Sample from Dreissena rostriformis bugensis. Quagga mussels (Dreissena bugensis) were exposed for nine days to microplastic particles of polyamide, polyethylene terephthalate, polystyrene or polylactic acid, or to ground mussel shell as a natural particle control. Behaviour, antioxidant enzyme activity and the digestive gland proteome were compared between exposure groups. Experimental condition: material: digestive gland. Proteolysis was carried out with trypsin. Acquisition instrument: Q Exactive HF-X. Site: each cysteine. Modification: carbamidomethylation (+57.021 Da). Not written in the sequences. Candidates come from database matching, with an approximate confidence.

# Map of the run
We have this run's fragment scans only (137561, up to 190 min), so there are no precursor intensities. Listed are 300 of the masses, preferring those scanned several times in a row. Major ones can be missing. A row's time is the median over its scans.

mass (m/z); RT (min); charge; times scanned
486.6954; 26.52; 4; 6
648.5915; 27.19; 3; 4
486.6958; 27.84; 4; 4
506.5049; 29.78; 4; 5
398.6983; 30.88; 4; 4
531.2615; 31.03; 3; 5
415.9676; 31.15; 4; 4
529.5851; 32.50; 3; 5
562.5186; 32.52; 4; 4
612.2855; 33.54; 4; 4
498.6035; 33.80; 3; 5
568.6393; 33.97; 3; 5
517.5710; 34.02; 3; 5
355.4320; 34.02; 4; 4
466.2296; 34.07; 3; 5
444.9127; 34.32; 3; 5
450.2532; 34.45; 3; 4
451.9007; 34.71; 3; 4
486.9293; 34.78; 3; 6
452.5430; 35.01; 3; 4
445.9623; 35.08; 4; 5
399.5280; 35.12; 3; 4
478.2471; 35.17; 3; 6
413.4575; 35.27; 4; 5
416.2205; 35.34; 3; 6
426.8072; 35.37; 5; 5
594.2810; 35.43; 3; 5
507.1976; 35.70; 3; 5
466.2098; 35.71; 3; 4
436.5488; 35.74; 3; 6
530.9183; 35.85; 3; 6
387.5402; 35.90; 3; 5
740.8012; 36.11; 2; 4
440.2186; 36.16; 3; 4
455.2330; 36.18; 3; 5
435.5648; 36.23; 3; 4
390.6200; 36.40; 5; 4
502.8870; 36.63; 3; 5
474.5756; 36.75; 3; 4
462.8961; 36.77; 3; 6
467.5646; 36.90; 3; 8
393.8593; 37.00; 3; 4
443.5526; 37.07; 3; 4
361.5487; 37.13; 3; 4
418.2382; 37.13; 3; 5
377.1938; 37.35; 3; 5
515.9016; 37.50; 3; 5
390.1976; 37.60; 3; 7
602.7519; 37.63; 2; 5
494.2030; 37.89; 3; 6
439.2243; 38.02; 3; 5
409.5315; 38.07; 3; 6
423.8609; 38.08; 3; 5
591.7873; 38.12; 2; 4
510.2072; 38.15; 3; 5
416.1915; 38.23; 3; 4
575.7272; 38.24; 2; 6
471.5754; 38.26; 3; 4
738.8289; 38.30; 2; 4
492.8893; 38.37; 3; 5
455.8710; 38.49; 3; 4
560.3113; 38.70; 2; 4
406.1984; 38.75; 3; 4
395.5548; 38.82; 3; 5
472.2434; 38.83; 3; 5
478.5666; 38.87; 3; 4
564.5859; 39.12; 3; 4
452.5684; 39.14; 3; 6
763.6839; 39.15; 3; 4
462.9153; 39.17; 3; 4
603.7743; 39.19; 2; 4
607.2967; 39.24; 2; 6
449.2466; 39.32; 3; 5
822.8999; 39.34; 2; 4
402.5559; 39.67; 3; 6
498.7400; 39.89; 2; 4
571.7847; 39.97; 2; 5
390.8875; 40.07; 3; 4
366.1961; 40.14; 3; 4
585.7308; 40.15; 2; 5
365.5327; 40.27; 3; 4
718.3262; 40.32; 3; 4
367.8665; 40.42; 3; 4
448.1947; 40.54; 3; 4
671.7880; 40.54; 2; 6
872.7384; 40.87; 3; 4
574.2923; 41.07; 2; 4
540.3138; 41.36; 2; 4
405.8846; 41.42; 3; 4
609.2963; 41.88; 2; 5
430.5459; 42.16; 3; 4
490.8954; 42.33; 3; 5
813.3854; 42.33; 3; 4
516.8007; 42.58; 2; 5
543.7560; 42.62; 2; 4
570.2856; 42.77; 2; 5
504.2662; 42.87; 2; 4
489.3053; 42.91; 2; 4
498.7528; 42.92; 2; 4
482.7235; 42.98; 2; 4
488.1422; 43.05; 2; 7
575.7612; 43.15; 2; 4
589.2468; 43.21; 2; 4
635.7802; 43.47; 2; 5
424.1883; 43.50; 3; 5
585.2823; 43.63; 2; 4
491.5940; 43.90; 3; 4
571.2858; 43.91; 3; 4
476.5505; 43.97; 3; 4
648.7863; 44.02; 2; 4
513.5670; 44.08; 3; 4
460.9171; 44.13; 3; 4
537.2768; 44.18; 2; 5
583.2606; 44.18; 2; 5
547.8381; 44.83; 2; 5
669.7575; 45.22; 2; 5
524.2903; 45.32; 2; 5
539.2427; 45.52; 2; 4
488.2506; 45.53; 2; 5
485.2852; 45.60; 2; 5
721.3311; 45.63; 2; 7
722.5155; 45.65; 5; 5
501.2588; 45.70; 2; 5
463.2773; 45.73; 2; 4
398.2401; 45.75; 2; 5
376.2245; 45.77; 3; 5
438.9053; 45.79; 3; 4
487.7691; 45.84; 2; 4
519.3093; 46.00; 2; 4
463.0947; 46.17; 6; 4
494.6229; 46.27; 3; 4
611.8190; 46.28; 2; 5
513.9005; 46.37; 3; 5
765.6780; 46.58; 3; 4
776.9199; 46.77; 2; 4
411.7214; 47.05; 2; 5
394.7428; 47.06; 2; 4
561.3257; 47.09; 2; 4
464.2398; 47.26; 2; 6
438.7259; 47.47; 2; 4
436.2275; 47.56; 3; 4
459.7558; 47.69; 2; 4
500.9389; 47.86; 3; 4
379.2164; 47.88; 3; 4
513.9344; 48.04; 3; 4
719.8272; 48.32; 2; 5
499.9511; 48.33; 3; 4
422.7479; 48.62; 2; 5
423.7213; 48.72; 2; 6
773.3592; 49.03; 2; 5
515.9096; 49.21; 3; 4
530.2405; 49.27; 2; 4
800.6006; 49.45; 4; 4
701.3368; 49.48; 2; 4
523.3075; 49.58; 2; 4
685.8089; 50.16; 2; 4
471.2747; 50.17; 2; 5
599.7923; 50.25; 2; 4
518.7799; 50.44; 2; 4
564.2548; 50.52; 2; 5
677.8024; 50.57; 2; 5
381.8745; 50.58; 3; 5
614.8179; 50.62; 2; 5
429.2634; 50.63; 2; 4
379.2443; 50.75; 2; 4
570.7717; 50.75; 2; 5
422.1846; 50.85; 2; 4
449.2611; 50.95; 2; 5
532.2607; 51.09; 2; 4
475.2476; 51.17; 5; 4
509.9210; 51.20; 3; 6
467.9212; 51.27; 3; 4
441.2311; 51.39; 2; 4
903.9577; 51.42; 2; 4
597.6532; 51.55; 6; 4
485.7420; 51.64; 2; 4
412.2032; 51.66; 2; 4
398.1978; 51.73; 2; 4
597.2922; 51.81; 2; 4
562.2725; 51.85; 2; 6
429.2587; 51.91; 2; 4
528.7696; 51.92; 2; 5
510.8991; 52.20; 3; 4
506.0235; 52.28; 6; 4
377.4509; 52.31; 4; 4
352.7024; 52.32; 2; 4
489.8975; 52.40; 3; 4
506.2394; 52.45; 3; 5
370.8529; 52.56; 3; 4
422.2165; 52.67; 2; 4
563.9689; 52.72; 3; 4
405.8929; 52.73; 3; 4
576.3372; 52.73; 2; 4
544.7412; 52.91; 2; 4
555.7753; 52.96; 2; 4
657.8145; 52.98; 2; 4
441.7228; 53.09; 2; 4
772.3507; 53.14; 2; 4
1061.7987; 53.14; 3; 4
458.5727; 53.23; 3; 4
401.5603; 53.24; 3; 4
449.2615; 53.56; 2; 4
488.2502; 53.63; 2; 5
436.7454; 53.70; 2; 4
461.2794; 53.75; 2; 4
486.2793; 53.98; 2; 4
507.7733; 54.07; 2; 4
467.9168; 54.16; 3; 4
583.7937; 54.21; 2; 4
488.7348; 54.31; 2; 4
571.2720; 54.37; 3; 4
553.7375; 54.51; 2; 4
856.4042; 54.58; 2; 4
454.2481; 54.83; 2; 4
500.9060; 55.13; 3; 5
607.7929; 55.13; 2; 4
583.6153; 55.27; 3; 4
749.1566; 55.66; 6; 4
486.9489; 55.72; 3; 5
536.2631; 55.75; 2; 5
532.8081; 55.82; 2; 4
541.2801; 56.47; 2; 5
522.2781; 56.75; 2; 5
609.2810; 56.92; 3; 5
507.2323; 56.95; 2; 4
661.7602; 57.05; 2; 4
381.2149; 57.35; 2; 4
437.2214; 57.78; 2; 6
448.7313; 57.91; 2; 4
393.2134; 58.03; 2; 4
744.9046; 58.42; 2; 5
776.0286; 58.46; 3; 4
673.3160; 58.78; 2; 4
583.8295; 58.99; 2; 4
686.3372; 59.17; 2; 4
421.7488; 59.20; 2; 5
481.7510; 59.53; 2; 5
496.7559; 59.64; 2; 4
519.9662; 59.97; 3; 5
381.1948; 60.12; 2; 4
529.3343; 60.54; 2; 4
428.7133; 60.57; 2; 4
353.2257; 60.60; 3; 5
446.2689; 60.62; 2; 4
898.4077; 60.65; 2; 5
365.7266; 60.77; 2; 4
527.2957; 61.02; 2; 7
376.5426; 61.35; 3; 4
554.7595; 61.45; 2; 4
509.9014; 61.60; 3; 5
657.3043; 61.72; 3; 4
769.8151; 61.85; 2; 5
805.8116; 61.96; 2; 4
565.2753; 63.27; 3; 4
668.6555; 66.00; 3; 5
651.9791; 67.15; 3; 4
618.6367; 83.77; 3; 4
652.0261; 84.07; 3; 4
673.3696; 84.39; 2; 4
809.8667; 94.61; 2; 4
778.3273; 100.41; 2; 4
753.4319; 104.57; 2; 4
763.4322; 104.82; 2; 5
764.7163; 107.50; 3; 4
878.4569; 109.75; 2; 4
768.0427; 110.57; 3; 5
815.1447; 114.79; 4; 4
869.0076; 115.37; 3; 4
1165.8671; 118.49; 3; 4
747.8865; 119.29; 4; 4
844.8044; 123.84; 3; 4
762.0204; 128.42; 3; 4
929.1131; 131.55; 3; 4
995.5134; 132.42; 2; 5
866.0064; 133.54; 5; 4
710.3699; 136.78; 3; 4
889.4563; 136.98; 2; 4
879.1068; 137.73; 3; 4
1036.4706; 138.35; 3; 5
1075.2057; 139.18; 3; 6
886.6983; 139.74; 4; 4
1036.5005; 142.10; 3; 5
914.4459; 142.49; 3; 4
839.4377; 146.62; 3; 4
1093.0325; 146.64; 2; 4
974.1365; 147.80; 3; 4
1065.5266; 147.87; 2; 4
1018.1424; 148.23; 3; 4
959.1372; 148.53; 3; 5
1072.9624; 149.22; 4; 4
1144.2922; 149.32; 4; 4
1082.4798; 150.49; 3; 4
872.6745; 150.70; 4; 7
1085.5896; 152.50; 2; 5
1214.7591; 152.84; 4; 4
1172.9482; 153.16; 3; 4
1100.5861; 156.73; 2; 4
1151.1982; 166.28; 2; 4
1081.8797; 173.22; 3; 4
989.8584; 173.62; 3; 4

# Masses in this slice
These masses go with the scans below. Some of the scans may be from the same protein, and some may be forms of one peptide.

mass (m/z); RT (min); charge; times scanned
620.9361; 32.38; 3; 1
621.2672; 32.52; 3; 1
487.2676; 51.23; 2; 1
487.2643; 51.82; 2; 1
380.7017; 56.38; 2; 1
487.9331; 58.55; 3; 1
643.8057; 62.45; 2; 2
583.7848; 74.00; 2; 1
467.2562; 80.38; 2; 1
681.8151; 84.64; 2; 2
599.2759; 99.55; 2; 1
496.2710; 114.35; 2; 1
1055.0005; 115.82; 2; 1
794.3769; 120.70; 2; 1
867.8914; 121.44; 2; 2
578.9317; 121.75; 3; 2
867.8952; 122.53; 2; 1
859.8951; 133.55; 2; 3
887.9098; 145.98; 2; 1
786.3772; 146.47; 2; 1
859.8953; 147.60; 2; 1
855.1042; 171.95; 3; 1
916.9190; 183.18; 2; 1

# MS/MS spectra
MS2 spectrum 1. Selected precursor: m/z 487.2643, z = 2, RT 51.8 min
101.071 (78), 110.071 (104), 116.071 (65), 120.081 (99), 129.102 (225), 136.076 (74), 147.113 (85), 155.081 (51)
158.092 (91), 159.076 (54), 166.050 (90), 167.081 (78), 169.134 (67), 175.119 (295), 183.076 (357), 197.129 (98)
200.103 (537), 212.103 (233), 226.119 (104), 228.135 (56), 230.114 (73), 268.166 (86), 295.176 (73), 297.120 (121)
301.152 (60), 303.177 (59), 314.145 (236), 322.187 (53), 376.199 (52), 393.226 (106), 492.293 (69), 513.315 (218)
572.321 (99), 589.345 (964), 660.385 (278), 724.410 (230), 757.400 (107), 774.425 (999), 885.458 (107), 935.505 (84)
Explained peaks: 175.119 is y1 | 322.187 is y2 | 393.226 is y3 | 492.293 is y4 | 589.345 is y5 | 295.176 is y5(2+) | 660.385 is y6 | 774.425 is y7 | 200.103 is b2 | 314.145 is b3 | 158.092 is y1-NH3 | 376.199 is y3-NH3 | 572.321 is y5-NH3 | 757.400 is y7-NH3 | 885.458 is y8-NH3 | 183.076 is b2-NH3 | 297.120 is b3-NH3 | 169.134 is internal PV-CO | 197.129 is internal PV | 268.166 is internal APV | 101.071 is Imm-Q | 120.081 is Imm-F
Interpretation: AQNAPVAFR
Probability: 99%

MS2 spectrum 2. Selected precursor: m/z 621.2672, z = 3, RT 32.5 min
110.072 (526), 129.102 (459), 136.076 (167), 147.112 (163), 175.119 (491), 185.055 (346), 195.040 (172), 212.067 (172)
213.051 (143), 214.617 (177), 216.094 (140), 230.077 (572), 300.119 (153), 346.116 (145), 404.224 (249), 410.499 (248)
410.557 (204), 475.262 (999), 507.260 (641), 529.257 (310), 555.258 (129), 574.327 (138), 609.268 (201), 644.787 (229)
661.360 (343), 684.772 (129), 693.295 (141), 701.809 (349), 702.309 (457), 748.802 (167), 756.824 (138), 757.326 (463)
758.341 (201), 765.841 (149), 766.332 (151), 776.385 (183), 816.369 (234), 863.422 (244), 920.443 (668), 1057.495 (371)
Explained peaks: 175.119 is y1 | 404.224 is y4 | 475.262 is y5 | 574.327 is y6 | 661.360 is y7 | 776.385 is y8 | 863.422 is y9 | 920.443 is y10 | 1057.495 is y11 | 529.257 is y11(2+) | 609.268 is y12(2+) | 644.787 is y13(2+) | 701.809 is y14(2+) | 765.841 is y15(2+) | 816.369 is y16(2+) | 230.077 is b2 | 693.295 is y14-NH3(2+) | 756.824 is y15-H2O(2+) | 757.326 is y15-NH3(2+) | 212.067 is b2-H2O | 213.051 is b2-NH3 | 684.772 is b13-H2O(2+) | 346.116 is internal NAC | 110.072 is Imm-H | 702.309 is y14(2+) 13C
Interpretation: DNTQNACHGSDSVASAAR with an M+1 precursor
Probability: 98%

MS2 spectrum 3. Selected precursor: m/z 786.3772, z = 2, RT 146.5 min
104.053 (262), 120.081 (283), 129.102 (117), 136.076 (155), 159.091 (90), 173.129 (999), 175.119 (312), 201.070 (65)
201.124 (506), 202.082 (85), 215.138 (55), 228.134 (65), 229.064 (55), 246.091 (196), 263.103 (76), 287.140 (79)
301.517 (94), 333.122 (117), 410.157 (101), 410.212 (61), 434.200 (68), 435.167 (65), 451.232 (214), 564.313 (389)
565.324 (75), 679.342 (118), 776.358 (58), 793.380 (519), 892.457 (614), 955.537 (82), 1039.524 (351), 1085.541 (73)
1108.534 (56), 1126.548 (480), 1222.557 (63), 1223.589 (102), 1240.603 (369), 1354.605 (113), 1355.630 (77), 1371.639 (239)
Explained peaks: 175.119 is y1 | 451.232 is y3 | 564.313 is y4 | 679.342 is y5 | 793.380 is y6 | 892.457 is y7 | 1039.524 is y8 | 1126.548 is y9 | 1240.603 is y10 | 1371.639 is y11 | 201.124 is b2 | 287.140 is y2-NH3 | 434.200 is y3-NH3 | 776.358 is y6-NH3 | 1108.534 is y9-H2O | 1223.589 is y10-NH3 | 1354.605 is y11-NH3 | 173.129 is a2 | 202.082 is internal NS | 246.091 is internal MN | 333.122 is internal MNS | 104.053 is Imm-M | 120.081 is Imm-F
Interpretation: SIMNSFVNDIFER
Probability: 99%

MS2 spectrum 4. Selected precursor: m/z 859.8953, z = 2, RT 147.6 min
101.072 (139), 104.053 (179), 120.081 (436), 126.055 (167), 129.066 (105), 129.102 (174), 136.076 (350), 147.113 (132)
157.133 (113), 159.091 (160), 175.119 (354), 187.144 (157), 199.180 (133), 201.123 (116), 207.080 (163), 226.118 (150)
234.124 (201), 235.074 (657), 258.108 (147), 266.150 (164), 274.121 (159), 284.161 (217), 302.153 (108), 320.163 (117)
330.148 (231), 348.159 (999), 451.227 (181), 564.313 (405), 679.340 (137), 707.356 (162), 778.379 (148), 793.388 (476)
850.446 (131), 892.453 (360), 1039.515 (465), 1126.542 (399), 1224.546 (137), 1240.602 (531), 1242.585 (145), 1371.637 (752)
Compared with scan 3, the neutral mass is about 147.04 Da heavier. Recurring here: scan 3's y4, y5, y6, y7, y8, y9, y10 and y11. Shifted by that mass: scan 3's b2 to 348.159 (b3 here).
Explained peaks: 175.119 is y1 | 451.227 is y3 | 564.313 is y4 | 679.340 is y5 | 793.388 is y6 | 892.453 is y7 | 1039.515 is y8 | 1126.542 is y9 | 1240.602 is y10 | 1371.637 is y11 | 235.074 is b2 | 348.159 is b3 | 284.161 is b3-CH4SO | 330.148 is b3-H2O | 207.080 is a2 | 320.163 is a3 | 201.123 is internal SI | 104.053 is Imm-M | 120.081 is Imm-F
Interpretation: M(ox)SIMNSFVNDIFER
Probability: 99%

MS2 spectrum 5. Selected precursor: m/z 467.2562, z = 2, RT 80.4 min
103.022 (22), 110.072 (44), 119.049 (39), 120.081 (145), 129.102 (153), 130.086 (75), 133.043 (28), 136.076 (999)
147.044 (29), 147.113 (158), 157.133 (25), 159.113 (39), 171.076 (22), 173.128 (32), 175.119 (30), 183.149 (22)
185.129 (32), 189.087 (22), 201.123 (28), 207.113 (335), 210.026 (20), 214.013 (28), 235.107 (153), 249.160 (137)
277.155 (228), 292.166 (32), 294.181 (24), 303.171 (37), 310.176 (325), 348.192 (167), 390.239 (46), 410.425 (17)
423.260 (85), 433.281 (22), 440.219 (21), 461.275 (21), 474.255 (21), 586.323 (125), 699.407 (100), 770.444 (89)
Explained peaks: 147.113 is y1 | 310.176 is y2 | 423.260 is y3 | 586.323 is y4 | 699.407 is y5 | 770.444 is y6 | 235.107 is b2 | 348.192 is b3 | 129.102 is y1-H2O | 130.086 is y1-NH3 | 292.166 is y2-H2O | 207.113 is a2 | 157.133 is internal AI-CO | 185.129 is internal AI | 249.160 is internal IY-CO | 277.155 is internal IY | 390.239 is internal IYI | 440.219 is internal YIY | 461.275 is internal AIYI | 136.076 is Imm-Y
Interpretation: YAIYIYK
Probability: 99%

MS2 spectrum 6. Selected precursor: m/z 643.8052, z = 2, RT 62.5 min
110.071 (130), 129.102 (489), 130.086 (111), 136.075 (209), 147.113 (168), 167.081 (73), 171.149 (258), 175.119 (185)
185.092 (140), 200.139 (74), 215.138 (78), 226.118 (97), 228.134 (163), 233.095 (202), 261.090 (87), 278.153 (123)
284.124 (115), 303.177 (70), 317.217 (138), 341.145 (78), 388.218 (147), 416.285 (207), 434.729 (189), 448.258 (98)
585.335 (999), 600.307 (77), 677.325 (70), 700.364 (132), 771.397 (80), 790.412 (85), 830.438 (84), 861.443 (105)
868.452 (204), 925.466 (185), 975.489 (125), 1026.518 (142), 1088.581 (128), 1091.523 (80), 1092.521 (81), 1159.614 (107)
Explained peaks: 175.119 is y1 | 585.335 is y5 | 700.364 is y6 | 771.397 is y7 | 868.452 is y8 | 434.729 is y8(2+) | 925.466 is y9 | 1026.518 is y10 | 261.090 is b2 | 233.095 is a2 | 226.118 is internal GPA | 284.124 is internal PAD | 341.145 is internal GPAD
Interpretation: EMTGPADPEIAR
Probability: 99%

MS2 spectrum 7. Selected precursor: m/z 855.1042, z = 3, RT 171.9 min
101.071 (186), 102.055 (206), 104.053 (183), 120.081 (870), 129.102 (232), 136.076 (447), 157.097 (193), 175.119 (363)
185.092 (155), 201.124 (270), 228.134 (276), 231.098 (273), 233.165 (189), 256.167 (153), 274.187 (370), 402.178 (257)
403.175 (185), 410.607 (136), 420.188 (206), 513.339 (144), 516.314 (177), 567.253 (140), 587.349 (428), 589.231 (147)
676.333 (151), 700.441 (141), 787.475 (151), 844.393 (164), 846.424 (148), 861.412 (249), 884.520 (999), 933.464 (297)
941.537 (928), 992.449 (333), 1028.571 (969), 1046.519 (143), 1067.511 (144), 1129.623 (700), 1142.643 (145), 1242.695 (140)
Explained peaks: 175.119 is y1 | 274.187 is y2 | 516.314 is y4 | 587.349 is y5 | 700.441 is y6 | 787.475 is y7 | 884.520 is y8 | 941.537 is y9 | 1028.571 is y10 | 1129.623 is y11 | 1242.695 is y12 | 157.097 is b2 | 256.167 is b3 | 676.333 is b6 | 861.412 is b8 | 992.449 is b9 | 844.393 is b8-NH3 | 129.102 is a2 | 185.092 is internal PS | 201.124 is internal VT | 228.134 is internal VQ | 231.098 is internal TE | 101.071 is Imm-Q | 102.055 is Imm-E | 104.053 is Imm-M | 136.076 is Imm-Y
Interpretation: GVVQEYNAMVTELTSGPSIALEVR
Probability: 99%

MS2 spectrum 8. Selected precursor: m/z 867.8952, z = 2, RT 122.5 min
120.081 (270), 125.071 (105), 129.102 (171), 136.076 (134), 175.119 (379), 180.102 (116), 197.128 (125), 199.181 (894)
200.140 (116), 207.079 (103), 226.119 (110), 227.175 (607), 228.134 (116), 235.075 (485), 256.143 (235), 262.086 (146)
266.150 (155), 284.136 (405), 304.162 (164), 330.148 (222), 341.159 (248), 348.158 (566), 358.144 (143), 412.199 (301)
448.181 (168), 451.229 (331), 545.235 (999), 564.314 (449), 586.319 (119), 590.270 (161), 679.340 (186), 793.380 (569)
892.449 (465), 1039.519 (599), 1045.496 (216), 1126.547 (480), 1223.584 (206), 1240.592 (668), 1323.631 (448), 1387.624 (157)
Relative to scan 4, this peptide measures about 16.00 Da heavier. Recurring here: that scan's y3, y4, y5, y6, y7, y8, y9 and y10. Shifted by that mass: that scan's y11 to 1387.624.
Explained peaks: 175.119 is y1 | 304.162 is y2 | 451.229 is y3 | 564.314 is y4 | 679.340 is y5 | 793.380 is y6 | 892.449 is y7 | 1039.519 is y8 | 1126.547 is y9 | 1240.592 is y10 | 1387.624 is y11 | 235.075 is b2 | 348.158 is b3 | 1323.631 is y11-CH4SO | 330.148 is b3-H2O | 545.235 is b5-CH4SO | 207.079 is a2 | 262.086 is internal M(ox)N | 120.081 is Imm-F
Interpretation: M(ox)SIM(ox)NSFVNDIFER
Probability: 99%

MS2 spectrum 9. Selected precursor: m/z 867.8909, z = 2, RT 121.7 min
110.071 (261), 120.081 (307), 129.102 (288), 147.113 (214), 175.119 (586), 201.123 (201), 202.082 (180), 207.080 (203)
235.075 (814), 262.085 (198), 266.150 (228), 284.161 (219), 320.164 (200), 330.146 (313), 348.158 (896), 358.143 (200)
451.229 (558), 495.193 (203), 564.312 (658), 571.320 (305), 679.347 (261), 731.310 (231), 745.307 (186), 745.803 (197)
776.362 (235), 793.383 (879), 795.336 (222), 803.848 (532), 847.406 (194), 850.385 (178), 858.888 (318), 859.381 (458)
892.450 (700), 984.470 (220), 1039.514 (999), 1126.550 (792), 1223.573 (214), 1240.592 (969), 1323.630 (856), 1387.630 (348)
The same precursor as scan 8. Recurring here: scan 8's y3, y4, y6, y7, y8, y9, y10 and y11.
Explained peaks: 175.119 is y1 | 451.229 is y3 | 564.312 is y4 | 793.383 is y6 | 892.450 is y7 | 1039.514 is y8 | 1126.550 is y9 | 1240.592 is y10 | 1387.630 is y11 | 235.075 is b2 | 348.158 is b3 | 495.193 is b4 | 776.362 is y6-NH3 | 1223.573 is y10-NH3 | 1323.630 is y11-CH4SO | 284.161 is b3-CH4SO | 330.146 is b3-H2O | 207.080 is a2 | 320.164 is a3 | 858.888 is p-H2O(2+) | 859.381 is p-NH3(2+) | 201.123 is internal SI | 202.082 is internal NS | 262.085 is internal M(ox)N | 120.081 is Imm-F
Interpretation: M(ox)SIM(ox)NSFVNDIFER
Probability: 99%

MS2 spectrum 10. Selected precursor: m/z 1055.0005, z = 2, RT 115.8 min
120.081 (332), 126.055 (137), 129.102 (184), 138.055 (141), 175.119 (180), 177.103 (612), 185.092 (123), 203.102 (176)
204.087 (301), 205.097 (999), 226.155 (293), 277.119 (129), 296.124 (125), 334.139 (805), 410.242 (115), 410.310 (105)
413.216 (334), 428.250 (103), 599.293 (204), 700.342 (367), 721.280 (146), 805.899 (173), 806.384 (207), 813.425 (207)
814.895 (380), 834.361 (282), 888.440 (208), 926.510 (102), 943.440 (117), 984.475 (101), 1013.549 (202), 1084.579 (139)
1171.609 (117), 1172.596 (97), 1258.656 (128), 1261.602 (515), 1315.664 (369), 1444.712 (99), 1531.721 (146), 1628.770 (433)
Explained peaks: 413.216 is y3 | 599.293 is y4 | 700.342 is y5 | 813.425 is y6 | 926.510 is y7 | 1013.549 is y8 | 1084.579 is y9 | 1171.609 is y10 | 1258.656 is y11 | 1315.664 is y12 | 1444.712 is y13 | 814.895 is y15(2+) | 888.440 is y16(2+) | 205.097 is b2 | 334.139 is b3 | 129.102 is y1-H2O | 805.899 is y15-H2O(2+) | 806.384 is y15-NH3(2+) | 177.103 is a2 | 185.092 is internal PS | 277.119 is internal FE | 120.081 is Imm-F
Interpretation: GFEFPSEGSSASLLTWHEK
Probability: 99%

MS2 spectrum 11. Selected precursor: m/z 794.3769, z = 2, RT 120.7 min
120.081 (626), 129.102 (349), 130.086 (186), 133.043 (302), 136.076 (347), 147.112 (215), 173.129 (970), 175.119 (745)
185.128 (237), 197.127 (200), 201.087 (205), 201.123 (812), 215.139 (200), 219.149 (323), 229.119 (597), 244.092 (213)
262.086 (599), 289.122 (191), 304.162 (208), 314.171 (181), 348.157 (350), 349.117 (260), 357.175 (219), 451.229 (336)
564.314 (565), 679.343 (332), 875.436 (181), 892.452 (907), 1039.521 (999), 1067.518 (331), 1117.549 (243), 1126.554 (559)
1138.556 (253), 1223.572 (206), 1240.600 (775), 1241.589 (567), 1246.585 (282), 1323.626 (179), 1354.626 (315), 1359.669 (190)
Relative to scan 3, this peptide measures about 16.00 Da heavier. Recurring here: scan 3's y1, y3, y4, y5, y7, y8, y9 and y10.
Explained peaks: 175.119 is y1 | 304.162 is y2 | 451.229 is y3 | 564.314 is y4 | 679.343 is y5 | 892.452 is y7 | 1039.521 is y8 | 1126.554 is y9 | 1240.600 is y10 | 201.123 is b2 | 348.157 is b3 | 1223.572 is y10-NH3 | 1323.626 is y11-CH4SO | 173.129 is a2 | 229.119 is internal DI | 262.086 is internal M(ox)N | 349.117 is internal M(ox)NS | 120.081 is Imm-F
Interpretation: SIM(ox)NSFVNDIFER
Probability: 99%

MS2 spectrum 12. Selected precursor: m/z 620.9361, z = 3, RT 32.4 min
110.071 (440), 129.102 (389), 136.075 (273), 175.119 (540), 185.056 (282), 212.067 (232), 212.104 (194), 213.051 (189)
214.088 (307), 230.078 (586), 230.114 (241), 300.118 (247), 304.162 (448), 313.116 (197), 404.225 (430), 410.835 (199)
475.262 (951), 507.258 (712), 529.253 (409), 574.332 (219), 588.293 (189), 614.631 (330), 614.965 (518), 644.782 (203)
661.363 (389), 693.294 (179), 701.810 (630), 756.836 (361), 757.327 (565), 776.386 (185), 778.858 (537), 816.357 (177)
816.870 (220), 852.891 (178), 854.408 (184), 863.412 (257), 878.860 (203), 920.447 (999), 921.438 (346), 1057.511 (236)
Explained peaks: 175.119 is y1 | 404.225 is y4 | 475.262 is y5 | 574.332 is y6 | 661.363 is y7 | 776.386 is y8 | 863.412 is y9 | 920.447 is y10 | 1057.511 is y11 | 529.253 is y11(2+) | 644.782 is y13(2+) | 701.810 is y14(2+) | 816.357 is y16(2+) | 230.078 is b2 | 693.294 is y14-NH3(2+) | 756.836 is y15-H2O(2+) | 757.327 is y15-NH3(2+) | 212.067 is b2-H2O | 213.051 is b2-NH3 | 313.116 is b3-H2O | 212.104 is internal TQ-H2O | 230.114 is internal TQ | 110.071 is Imm-H
Interpretation: DNTQNACHGSDSVASAAR
Probability: 99%

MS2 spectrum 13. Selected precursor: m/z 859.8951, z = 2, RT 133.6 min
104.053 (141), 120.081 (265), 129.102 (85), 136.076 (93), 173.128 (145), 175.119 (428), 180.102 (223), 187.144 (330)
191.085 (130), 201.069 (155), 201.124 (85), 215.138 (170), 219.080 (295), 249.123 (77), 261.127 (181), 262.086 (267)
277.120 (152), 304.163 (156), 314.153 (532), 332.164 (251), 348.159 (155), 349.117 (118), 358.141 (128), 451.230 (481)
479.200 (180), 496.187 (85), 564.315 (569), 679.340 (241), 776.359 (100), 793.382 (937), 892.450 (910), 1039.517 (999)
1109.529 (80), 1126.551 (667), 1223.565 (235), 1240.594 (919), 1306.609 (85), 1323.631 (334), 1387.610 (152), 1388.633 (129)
The same precursor as scan 4, but 14 min earlier. A modification may sit on another residue here, which would move the fragments between the two sites. Shared peaks include that scan's y3, y4, y5, y6, y7, y8, y9 and y10.
Explained peaks: 175.119 is y1 | 304.163 is y2 | 451.230 is y3 | 564.315 is y4 | 679.340 is y5 | 793.382 is y6 | 892.450 is y7 | 1039.517 is y8 | 1126.551 is y9 | 1240.594 is y10 | 219.080 is b2 | 332.164 is b3 | 479.200 is b4 | 776.359 is y6-NH3 | 1109.529 is y9-NH3 | 1223.565 is y10-NH3 | 1323.631 is y11-CH4SO | 201.069 is b2-H2O | 314.153 is b3-H2O | 191.085 is a2 | 173.128 is internal SI-CO | 201.124 is internal SI | 249.123 is internal FE-CO | 261.127 is internal IM(ox) | 262.086 is internal M(ox)N | 277.120 is internal FE | 348.159 is internal SIM(ox) | 349.117 is internal M(ox)NS | 496.187 is internal M(ox)NSF | 104.053 is Imm-M | 120.081 is Imm-F
Interpretation: MSIM(ox)NSFVNDIFER
Probability: 99%

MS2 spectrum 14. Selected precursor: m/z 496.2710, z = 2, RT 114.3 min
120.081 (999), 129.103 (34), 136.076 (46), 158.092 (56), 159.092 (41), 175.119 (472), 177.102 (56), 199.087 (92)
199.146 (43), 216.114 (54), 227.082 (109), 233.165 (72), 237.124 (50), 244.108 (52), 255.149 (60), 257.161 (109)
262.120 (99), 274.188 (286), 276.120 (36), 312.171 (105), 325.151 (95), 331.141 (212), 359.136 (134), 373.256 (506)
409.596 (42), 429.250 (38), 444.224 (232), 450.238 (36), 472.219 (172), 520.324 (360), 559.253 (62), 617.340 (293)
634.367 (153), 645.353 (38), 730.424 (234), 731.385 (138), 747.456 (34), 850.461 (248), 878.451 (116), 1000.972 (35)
Explained peaks: nothing assigned
Interpretation: no peptide assigned

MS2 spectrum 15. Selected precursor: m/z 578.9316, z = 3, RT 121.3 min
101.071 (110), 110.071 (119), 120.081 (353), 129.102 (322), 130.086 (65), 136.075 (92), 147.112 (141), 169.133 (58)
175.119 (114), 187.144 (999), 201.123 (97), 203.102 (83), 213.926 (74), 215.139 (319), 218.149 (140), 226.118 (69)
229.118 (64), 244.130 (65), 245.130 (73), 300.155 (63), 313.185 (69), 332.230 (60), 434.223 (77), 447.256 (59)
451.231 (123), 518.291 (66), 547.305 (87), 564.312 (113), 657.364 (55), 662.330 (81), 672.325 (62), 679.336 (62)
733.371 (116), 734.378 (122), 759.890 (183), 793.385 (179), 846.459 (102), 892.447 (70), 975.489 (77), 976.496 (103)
The same neutral mass as scan 8, in a different charge state. Recurring here: scan 8's y1, y3, y4, y5, y6 and y7.
Explained peaks: 175.119 is y1 | 451.231 is y3 | 226.118 is y3(2+) | 564.312 is y4 | 679.336 is y5 | 793.385 is y6 | 892.447 is y7 | 120.081 is Imm-F
Interpretation: M(ox)SIM(ox)NSFVNDIFER
Probability: 90%

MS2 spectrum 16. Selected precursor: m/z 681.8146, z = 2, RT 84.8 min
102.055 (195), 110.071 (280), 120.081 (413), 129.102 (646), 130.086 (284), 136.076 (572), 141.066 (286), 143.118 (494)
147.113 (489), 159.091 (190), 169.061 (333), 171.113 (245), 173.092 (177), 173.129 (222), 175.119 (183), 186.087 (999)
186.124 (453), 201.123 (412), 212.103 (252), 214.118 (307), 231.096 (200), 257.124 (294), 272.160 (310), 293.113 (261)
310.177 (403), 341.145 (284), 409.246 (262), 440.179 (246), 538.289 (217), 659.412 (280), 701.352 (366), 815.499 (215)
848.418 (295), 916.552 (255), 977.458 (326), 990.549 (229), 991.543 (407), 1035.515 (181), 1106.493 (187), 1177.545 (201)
Explained peaks: 147.113 is y1 | 310.177 is y2 | 409.246 is y3 | 538.289 is y4 | 701.352 is y5 | 848.418 is y6 | 977.458 is y7 | 1106.493 is y8 | 1177.545 is y9 | 186.087 is b2 | 257.124 is b3 | 129.102 is y1-H2O | 130.086 is y1-NH3 | 169.061 is b2-NH3 | 293.113 is internal YE | 440.179 is internal EFY | 102.055 is Imm-E | 120.081 is Imm-F | 136.076 is Imm-Y
Interpretation: ANAEEFYEVYK
Probability: 99%

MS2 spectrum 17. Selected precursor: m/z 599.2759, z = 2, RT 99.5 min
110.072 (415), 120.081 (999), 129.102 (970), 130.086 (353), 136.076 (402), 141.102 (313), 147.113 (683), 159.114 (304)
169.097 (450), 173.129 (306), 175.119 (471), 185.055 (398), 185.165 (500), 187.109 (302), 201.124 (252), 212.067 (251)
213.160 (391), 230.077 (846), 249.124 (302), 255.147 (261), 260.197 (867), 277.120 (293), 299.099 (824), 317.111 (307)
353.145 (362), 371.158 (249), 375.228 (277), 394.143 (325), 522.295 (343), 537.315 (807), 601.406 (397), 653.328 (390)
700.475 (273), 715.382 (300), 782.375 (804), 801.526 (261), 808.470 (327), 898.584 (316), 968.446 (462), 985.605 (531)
Explained peaks: 147.113 is y1 | 260.197 is y2 | 375.228 is y3 | 522.295 is y4 | 653.328 is y5 | 782.375 is y6 | 230.077 is b2 | 317.111 is b3 | 129.102 is y1-H2O | 130.086 is y1-NH3 | 212.067 is b2-H2O | 299.099 is b3-H2O | 394.143 is internal MFD | 120.081 is Imm-F
Interpretation: DNSVEMFDIK
Probability: 99%

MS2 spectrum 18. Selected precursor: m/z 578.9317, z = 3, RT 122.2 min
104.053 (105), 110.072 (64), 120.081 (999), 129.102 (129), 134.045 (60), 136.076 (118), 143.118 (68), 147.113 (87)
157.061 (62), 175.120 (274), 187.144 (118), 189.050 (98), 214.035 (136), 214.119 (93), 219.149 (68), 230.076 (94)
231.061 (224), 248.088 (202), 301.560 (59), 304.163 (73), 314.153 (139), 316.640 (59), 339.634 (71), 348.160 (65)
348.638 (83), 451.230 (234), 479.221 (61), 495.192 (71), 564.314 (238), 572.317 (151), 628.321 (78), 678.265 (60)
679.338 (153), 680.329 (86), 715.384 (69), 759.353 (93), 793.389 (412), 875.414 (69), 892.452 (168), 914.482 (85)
Same precursor as scan 15. Recurring here: scan 15's y1, y3, y4, y5, y6 and y7.
Explained peaks: 175.120 is y1 | 304.163 is y2 | 451.230 is y3 | 564.314 is y4 | 679.338 is y5 | 793.389 is y6 | 892.452 is y7 | 348.160 is b3 | 495.192 is b4 | 875.414 is y7-NH3 | 678.265 is b6-H2O | 214.119 is internal VN | 230.076 is internal ND | 104.053 is Imm-M | 120.081 is Imm-F
Interpretation: M(ox)SIM(ox)NSFVNDIFER
Probability: 99%

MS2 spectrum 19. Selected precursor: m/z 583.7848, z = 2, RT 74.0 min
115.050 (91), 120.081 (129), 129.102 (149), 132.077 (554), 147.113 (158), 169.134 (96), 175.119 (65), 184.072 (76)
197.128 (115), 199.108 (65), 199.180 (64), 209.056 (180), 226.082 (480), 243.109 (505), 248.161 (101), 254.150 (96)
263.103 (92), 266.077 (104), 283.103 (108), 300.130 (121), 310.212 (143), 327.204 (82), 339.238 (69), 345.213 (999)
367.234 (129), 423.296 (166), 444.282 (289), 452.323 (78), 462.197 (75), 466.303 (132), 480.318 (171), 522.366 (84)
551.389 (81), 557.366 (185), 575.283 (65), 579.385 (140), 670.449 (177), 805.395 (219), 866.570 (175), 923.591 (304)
Explained peaks: 175.119 is y1 | 805.395 is y8 | 263.103 is b2 | 575.283 is p-NH3(2+) | 120.081 is Imm-F
Interpretation: FDVGGSGCIVR
Probability: 60%

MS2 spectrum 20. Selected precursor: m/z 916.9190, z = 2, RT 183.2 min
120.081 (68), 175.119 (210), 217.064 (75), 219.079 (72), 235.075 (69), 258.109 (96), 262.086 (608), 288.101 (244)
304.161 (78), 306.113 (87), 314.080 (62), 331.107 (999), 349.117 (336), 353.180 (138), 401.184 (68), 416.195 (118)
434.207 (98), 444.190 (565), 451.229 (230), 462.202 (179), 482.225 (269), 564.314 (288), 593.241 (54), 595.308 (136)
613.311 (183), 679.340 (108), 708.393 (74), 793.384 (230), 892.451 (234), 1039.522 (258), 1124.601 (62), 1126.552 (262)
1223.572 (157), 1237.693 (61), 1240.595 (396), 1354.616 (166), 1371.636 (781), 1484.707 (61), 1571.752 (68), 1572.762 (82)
Against scan 8, this peptide measures about 98.05 Da heavier. Recurring here: that scan's y3, y4, y5, y6, y7, y8, y9 and y10.
Explained peaks: 175.119 is y1 | 304.161 is y2 | 451.229 is y3 | 564.314 is y4 | 679.340 is y5 | 793.384 is y6 | 892.451 is y7 | 1039.522 is y8 | 1126.552 is y9 | 1240.595 is y10 | 1371.636 is y11 | 1484.707 is y12 | 1571.752 is y13 | 262.086 is b2 | 349.117 is b3 | 462.202 is b4 | 593.241 is b5 | 434.207 is y3-NH3 | 1223.572 is y10-NH3 | 1354.616 is y11-NH3 | 331.107 is b3-H2O | 444.190 is b4-H2O | 217.064 is internal M(ox)S-H2O | 235.075 is internal M(ox)S | 120.081 is Imm-F | 1572.762 is y13 13C
Interpretation: (carb)-AM(ox)SIMNSFVNDIFER
Probability: 90%

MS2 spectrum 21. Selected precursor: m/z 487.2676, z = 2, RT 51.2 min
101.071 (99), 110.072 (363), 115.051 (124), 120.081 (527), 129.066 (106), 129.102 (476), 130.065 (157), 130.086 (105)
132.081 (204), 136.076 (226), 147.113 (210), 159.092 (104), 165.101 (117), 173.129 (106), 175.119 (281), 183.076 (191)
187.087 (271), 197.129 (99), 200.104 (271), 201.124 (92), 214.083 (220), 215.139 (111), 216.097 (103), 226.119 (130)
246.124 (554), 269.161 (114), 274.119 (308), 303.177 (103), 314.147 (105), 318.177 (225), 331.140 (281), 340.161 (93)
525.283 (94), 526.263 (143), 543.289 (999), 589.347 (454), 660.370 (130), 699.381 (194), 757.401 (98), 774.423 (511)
The same precursor as scan 1. Recurring here: that scan's b2, b3, y1, y5 and y7.
Explained peaks: 175.119 is y1 | 589.347 is y5 | 774.423 is y7 | 200.104 is b2 | 314.147 is b3 | 757.401 is y7-NH3 | 183.076 is b2-NH3 | 101.071 is Imm-Q | 120.081 is Imm-F
Interpretation: AQNAPVAFR
Probability: 90%

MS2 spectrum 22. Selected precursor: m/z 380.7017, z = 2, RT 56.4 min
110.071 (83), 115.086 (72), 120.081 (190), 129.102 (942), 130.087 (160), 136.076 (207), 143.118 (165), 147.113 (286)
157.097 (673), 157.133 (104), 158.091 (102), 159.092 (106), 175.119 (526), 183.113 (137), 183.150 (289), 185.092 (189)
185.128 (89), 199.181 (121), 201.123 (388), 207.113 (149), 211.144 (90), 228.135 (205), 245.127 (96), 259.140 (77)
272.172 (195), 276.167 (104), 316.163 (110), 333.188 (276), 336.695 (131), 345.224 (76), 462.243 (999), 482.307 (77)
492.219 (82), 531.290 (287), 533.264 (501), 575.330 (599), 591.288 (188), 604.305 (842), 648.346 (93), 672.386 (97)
Explained peaks: 175.119 is y1 | 333.188 is y3 | 533.264 is y5 | 604.305 is y6 | 157.097 is b1 | 228.135 is b2 | 158.091 is y1-NH3 | 245.127 is y2-NH3 | 316.163 is y3-NH3 | 129.102 is a1
Interpretation: (carb)-IAAEASR
Probability: 90%

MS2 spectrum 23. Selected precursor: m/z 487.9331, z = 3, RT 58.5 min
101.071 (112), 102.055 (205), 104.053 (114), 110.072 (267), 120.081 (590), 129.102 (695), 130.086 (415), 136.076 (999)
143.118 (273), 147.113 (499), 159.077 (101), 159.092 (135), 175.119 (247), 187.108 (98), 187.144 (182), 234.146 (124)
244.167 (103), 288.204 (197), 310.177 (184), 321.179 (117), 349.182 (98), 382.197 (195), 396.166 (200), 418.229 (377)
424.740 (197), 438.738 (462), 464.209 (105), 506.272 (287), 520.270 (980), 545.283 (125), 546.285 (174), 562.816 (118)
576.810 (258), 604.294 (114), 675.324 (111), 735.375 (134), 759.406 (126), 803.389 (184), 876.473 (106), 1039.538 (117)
Compared with scan 5, this peptide measures about 528.28 Da heavier. Shared peaks include that scan's y1 and y2. Shifted by that mass: that scan's b3 to 876.473 (b7 here).
Explained peaks: 147.113 is y1 | 310.177 is y2 | 382.197 is b6(2+) | 876.473 is b7 | 438.738 is b7(2+) | 1039.538 is b8 | 520.270 is b8(2+) | 576.810 is b9(2+) | 129.102 is y1-H2O | 130.086 is y1-NH3 | 675.324 is b5-NH3 | 102.055 is Imm-E | 136.076 is Imm-Y
Interpretation: RRESYAIYIYK
Probability: 90%

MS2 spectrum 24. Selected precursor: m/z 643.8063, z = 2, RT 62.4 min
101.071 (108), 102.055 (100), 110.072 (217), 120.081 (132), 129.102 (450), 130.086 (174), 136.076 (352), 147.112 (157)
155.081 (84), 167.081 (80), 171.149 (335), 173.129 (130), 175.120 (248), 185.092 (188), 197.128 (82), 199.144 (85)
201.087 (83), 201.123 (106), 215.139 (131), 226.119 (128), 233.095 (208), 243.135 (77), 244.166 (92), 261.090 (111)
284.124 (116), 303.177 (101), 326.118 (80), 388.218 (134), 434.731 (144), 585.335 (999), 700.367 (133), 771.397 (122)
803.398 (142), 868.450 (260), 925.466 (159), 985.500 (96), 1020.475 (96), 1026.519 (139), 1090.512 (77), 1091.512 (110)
Same precursor as scan 6 and at about the same time. Shared peaks include scan 6's y1, y5, y6, y7, y8, y8(2+), y9 and y10.
Explained peaks: 175.120 is y1 | 585.335 is y5 | 700.367 is y6 | 771.397 is y7 | 868.450 is y8 | 434.731 is y8(2+) | 925.466 is y9 | 1026.519 is y10 | 261.090 is b2 | 102.055 is a1 | 233.095 is a2 | 226.119 is internal GPA | 284.124 is internal PAD
Interpretation: EMTGPADPEIAR
Probability: 99%

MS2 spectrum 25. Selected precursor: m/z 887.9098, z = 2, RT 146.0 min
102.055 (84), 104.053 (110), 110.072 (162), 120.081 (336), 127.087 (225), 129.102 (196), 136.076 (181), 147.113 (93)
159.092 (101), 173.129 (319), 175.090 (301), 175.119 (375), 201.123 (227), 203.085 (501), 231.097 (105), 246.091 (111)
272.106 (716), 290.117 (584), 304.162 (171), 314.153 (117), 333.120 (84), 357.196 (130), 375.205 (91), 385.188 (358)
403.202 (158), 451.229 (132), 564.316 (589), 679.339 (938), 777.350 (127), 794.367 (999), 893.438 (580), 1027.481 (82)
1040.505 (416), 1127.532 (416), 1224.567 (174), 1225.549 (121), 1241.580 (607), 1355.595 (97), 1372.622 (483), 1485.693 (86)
Relative to scan 3, this peptide measures about 203.07 Da heavier. Shared peaks include scan 3's y1, y3, y4 and y5.
Explained peaks: 175.119 is y1 | 304.162 is y2 | 451.229 is y3 | 564.316 is y4 | 679.339 is y5 | 794.367 is y6 | 893.438 is y7 | 1040.505 is y8 | 1127.532 is y9 | 1241.580 is y10 | 1372.622 is y11 | 1485.693 is y12 | 203.085 is b2 | 290.117 is b3 | 403.202 is b4 | 777.350 is y6-NH3 | 1224.567 is y10-NH3 | 1355.595 is y11-NH3 | 272.106 is b3-H2O | 385.188 is b4-H2O | 175.090 is a2 | 375.205 is a4 | 173.129 is internal SI-CO | 201.123 is internal SI | 246.091 is internal MN | 333.120 is internal MNS | 102.055 is Imm-E | 104.053 is Imm-M | 120.081 is Imm-F
Interpretation: AMSIMNSFVN(deam)DIFER
Probability: 99%

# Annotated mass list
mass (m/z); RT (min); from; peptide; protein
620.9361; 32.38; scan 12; DNTQNACHGSDSVASAAR; Nucleoside diphosphate kinase (A0A9D4G595)
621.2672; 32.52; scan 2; DNTQNACHGSDSVASAAR with an M+1 precursor; Nucleoside diphosphate kinase (A0A9D4G595)
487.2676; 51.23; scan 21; AQNAPVAFR; Nucleoside diphosphate kinase (A0A9D4G595)
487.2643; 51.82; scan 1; AQNAPVAFR; Nucleoside diphosphate kinase (A0A9D4G595)
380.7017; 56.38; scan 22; (carb)-IAAEASR; Histone H2B (A0A9D3XW91)
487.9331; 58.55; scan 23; RRESYAIYIYK; Histone H2B (A0A9D3XW91)
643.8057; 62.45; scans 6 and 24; EMTGPADPEIAR; Nucleoside diphosphate kinase (A0A9D4G595)
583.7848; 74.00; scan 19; FDVGGSGCIVR (uncertain); Actin-related protein 2/3 complex subunit 5 (A0A9D4KEX7), if the peptide is right
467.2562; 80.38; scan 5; YAIYIYK; Histone H2B (A0A9D3XW91)
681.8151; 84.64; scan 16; ANAEEFYEVYK; Nucleoside diphosphate kinase (A0A9D4G595)
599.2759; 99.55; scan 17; DNSVEMFDIK; Nucleoside diphosphate kinase (A0A9D4G595)
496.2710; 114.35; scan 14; not assigned; -
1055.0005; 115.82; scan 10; GFEFPSEGSSASLLTWHEK; Actin-related protein 2/3 complex subunit 5 (A0A9D4KEX7)
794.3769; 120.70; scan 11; SIM(ox)NSFVNDIFER; Histone H2B (A0A9D3XW91)
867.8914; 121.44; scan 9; M(ox)SIM(ox)NSFVNDIFER; Histone H2B (A0A9D3XW91)
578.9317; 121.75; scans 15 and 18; M(ox)SIM(ox)NSFVNDIFER; Histone H2B (A0A9D3XW91)
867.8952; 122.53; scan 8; M(ox)SIM(ox)NSFVNDIFER; Histone H2B (A0A9D3XW91)
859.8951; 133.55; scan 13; MSIM(ox)NSFVNDIFER; Histone H2B (A0A9D3XW91)
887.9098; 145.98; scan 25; AMSIMNSFVN(deam)DIFER; Histone H2B (A0A9D3XW91)
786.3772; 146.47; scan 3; SIMNSFVNDIFER; Histone H2B (A0A9D3XW91)
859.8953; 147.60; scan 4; M(ox)SIMNSFVNDIFER; Histone H2B (A0A9D3XW91)
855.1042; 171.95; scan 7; GVVQEYNAMVTELTSGPSIALEVR; Nucleoside diphosphate kinase (A0A9D4G595)
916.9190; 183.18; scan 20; (carb)-AM(ox)SIMNSFVNDIFER; Histone H2B (A0A9D3XW91)

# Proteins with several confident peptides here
- Scans 1, 2, 6, 7, 12, 16, 17, 21 and 24: 6 peptides of Nucleoside diphosphate kinase (DPMN_139155, A0A9D4G595, Dreissena polymorpha). These scans cover residues 31-40, 203-220 and 282-337 of its 379 residues.
- Scans 3, 4, 5, 8, 9, 11, 13, 15, 18, 20, 22, 23 and 25: 6 peptides of Histone H2B (DPMN_194676, A0A9D3XW91, Dreissena polymorpha). These scans cover residues 32-42 and 57-78 of its 171 residues.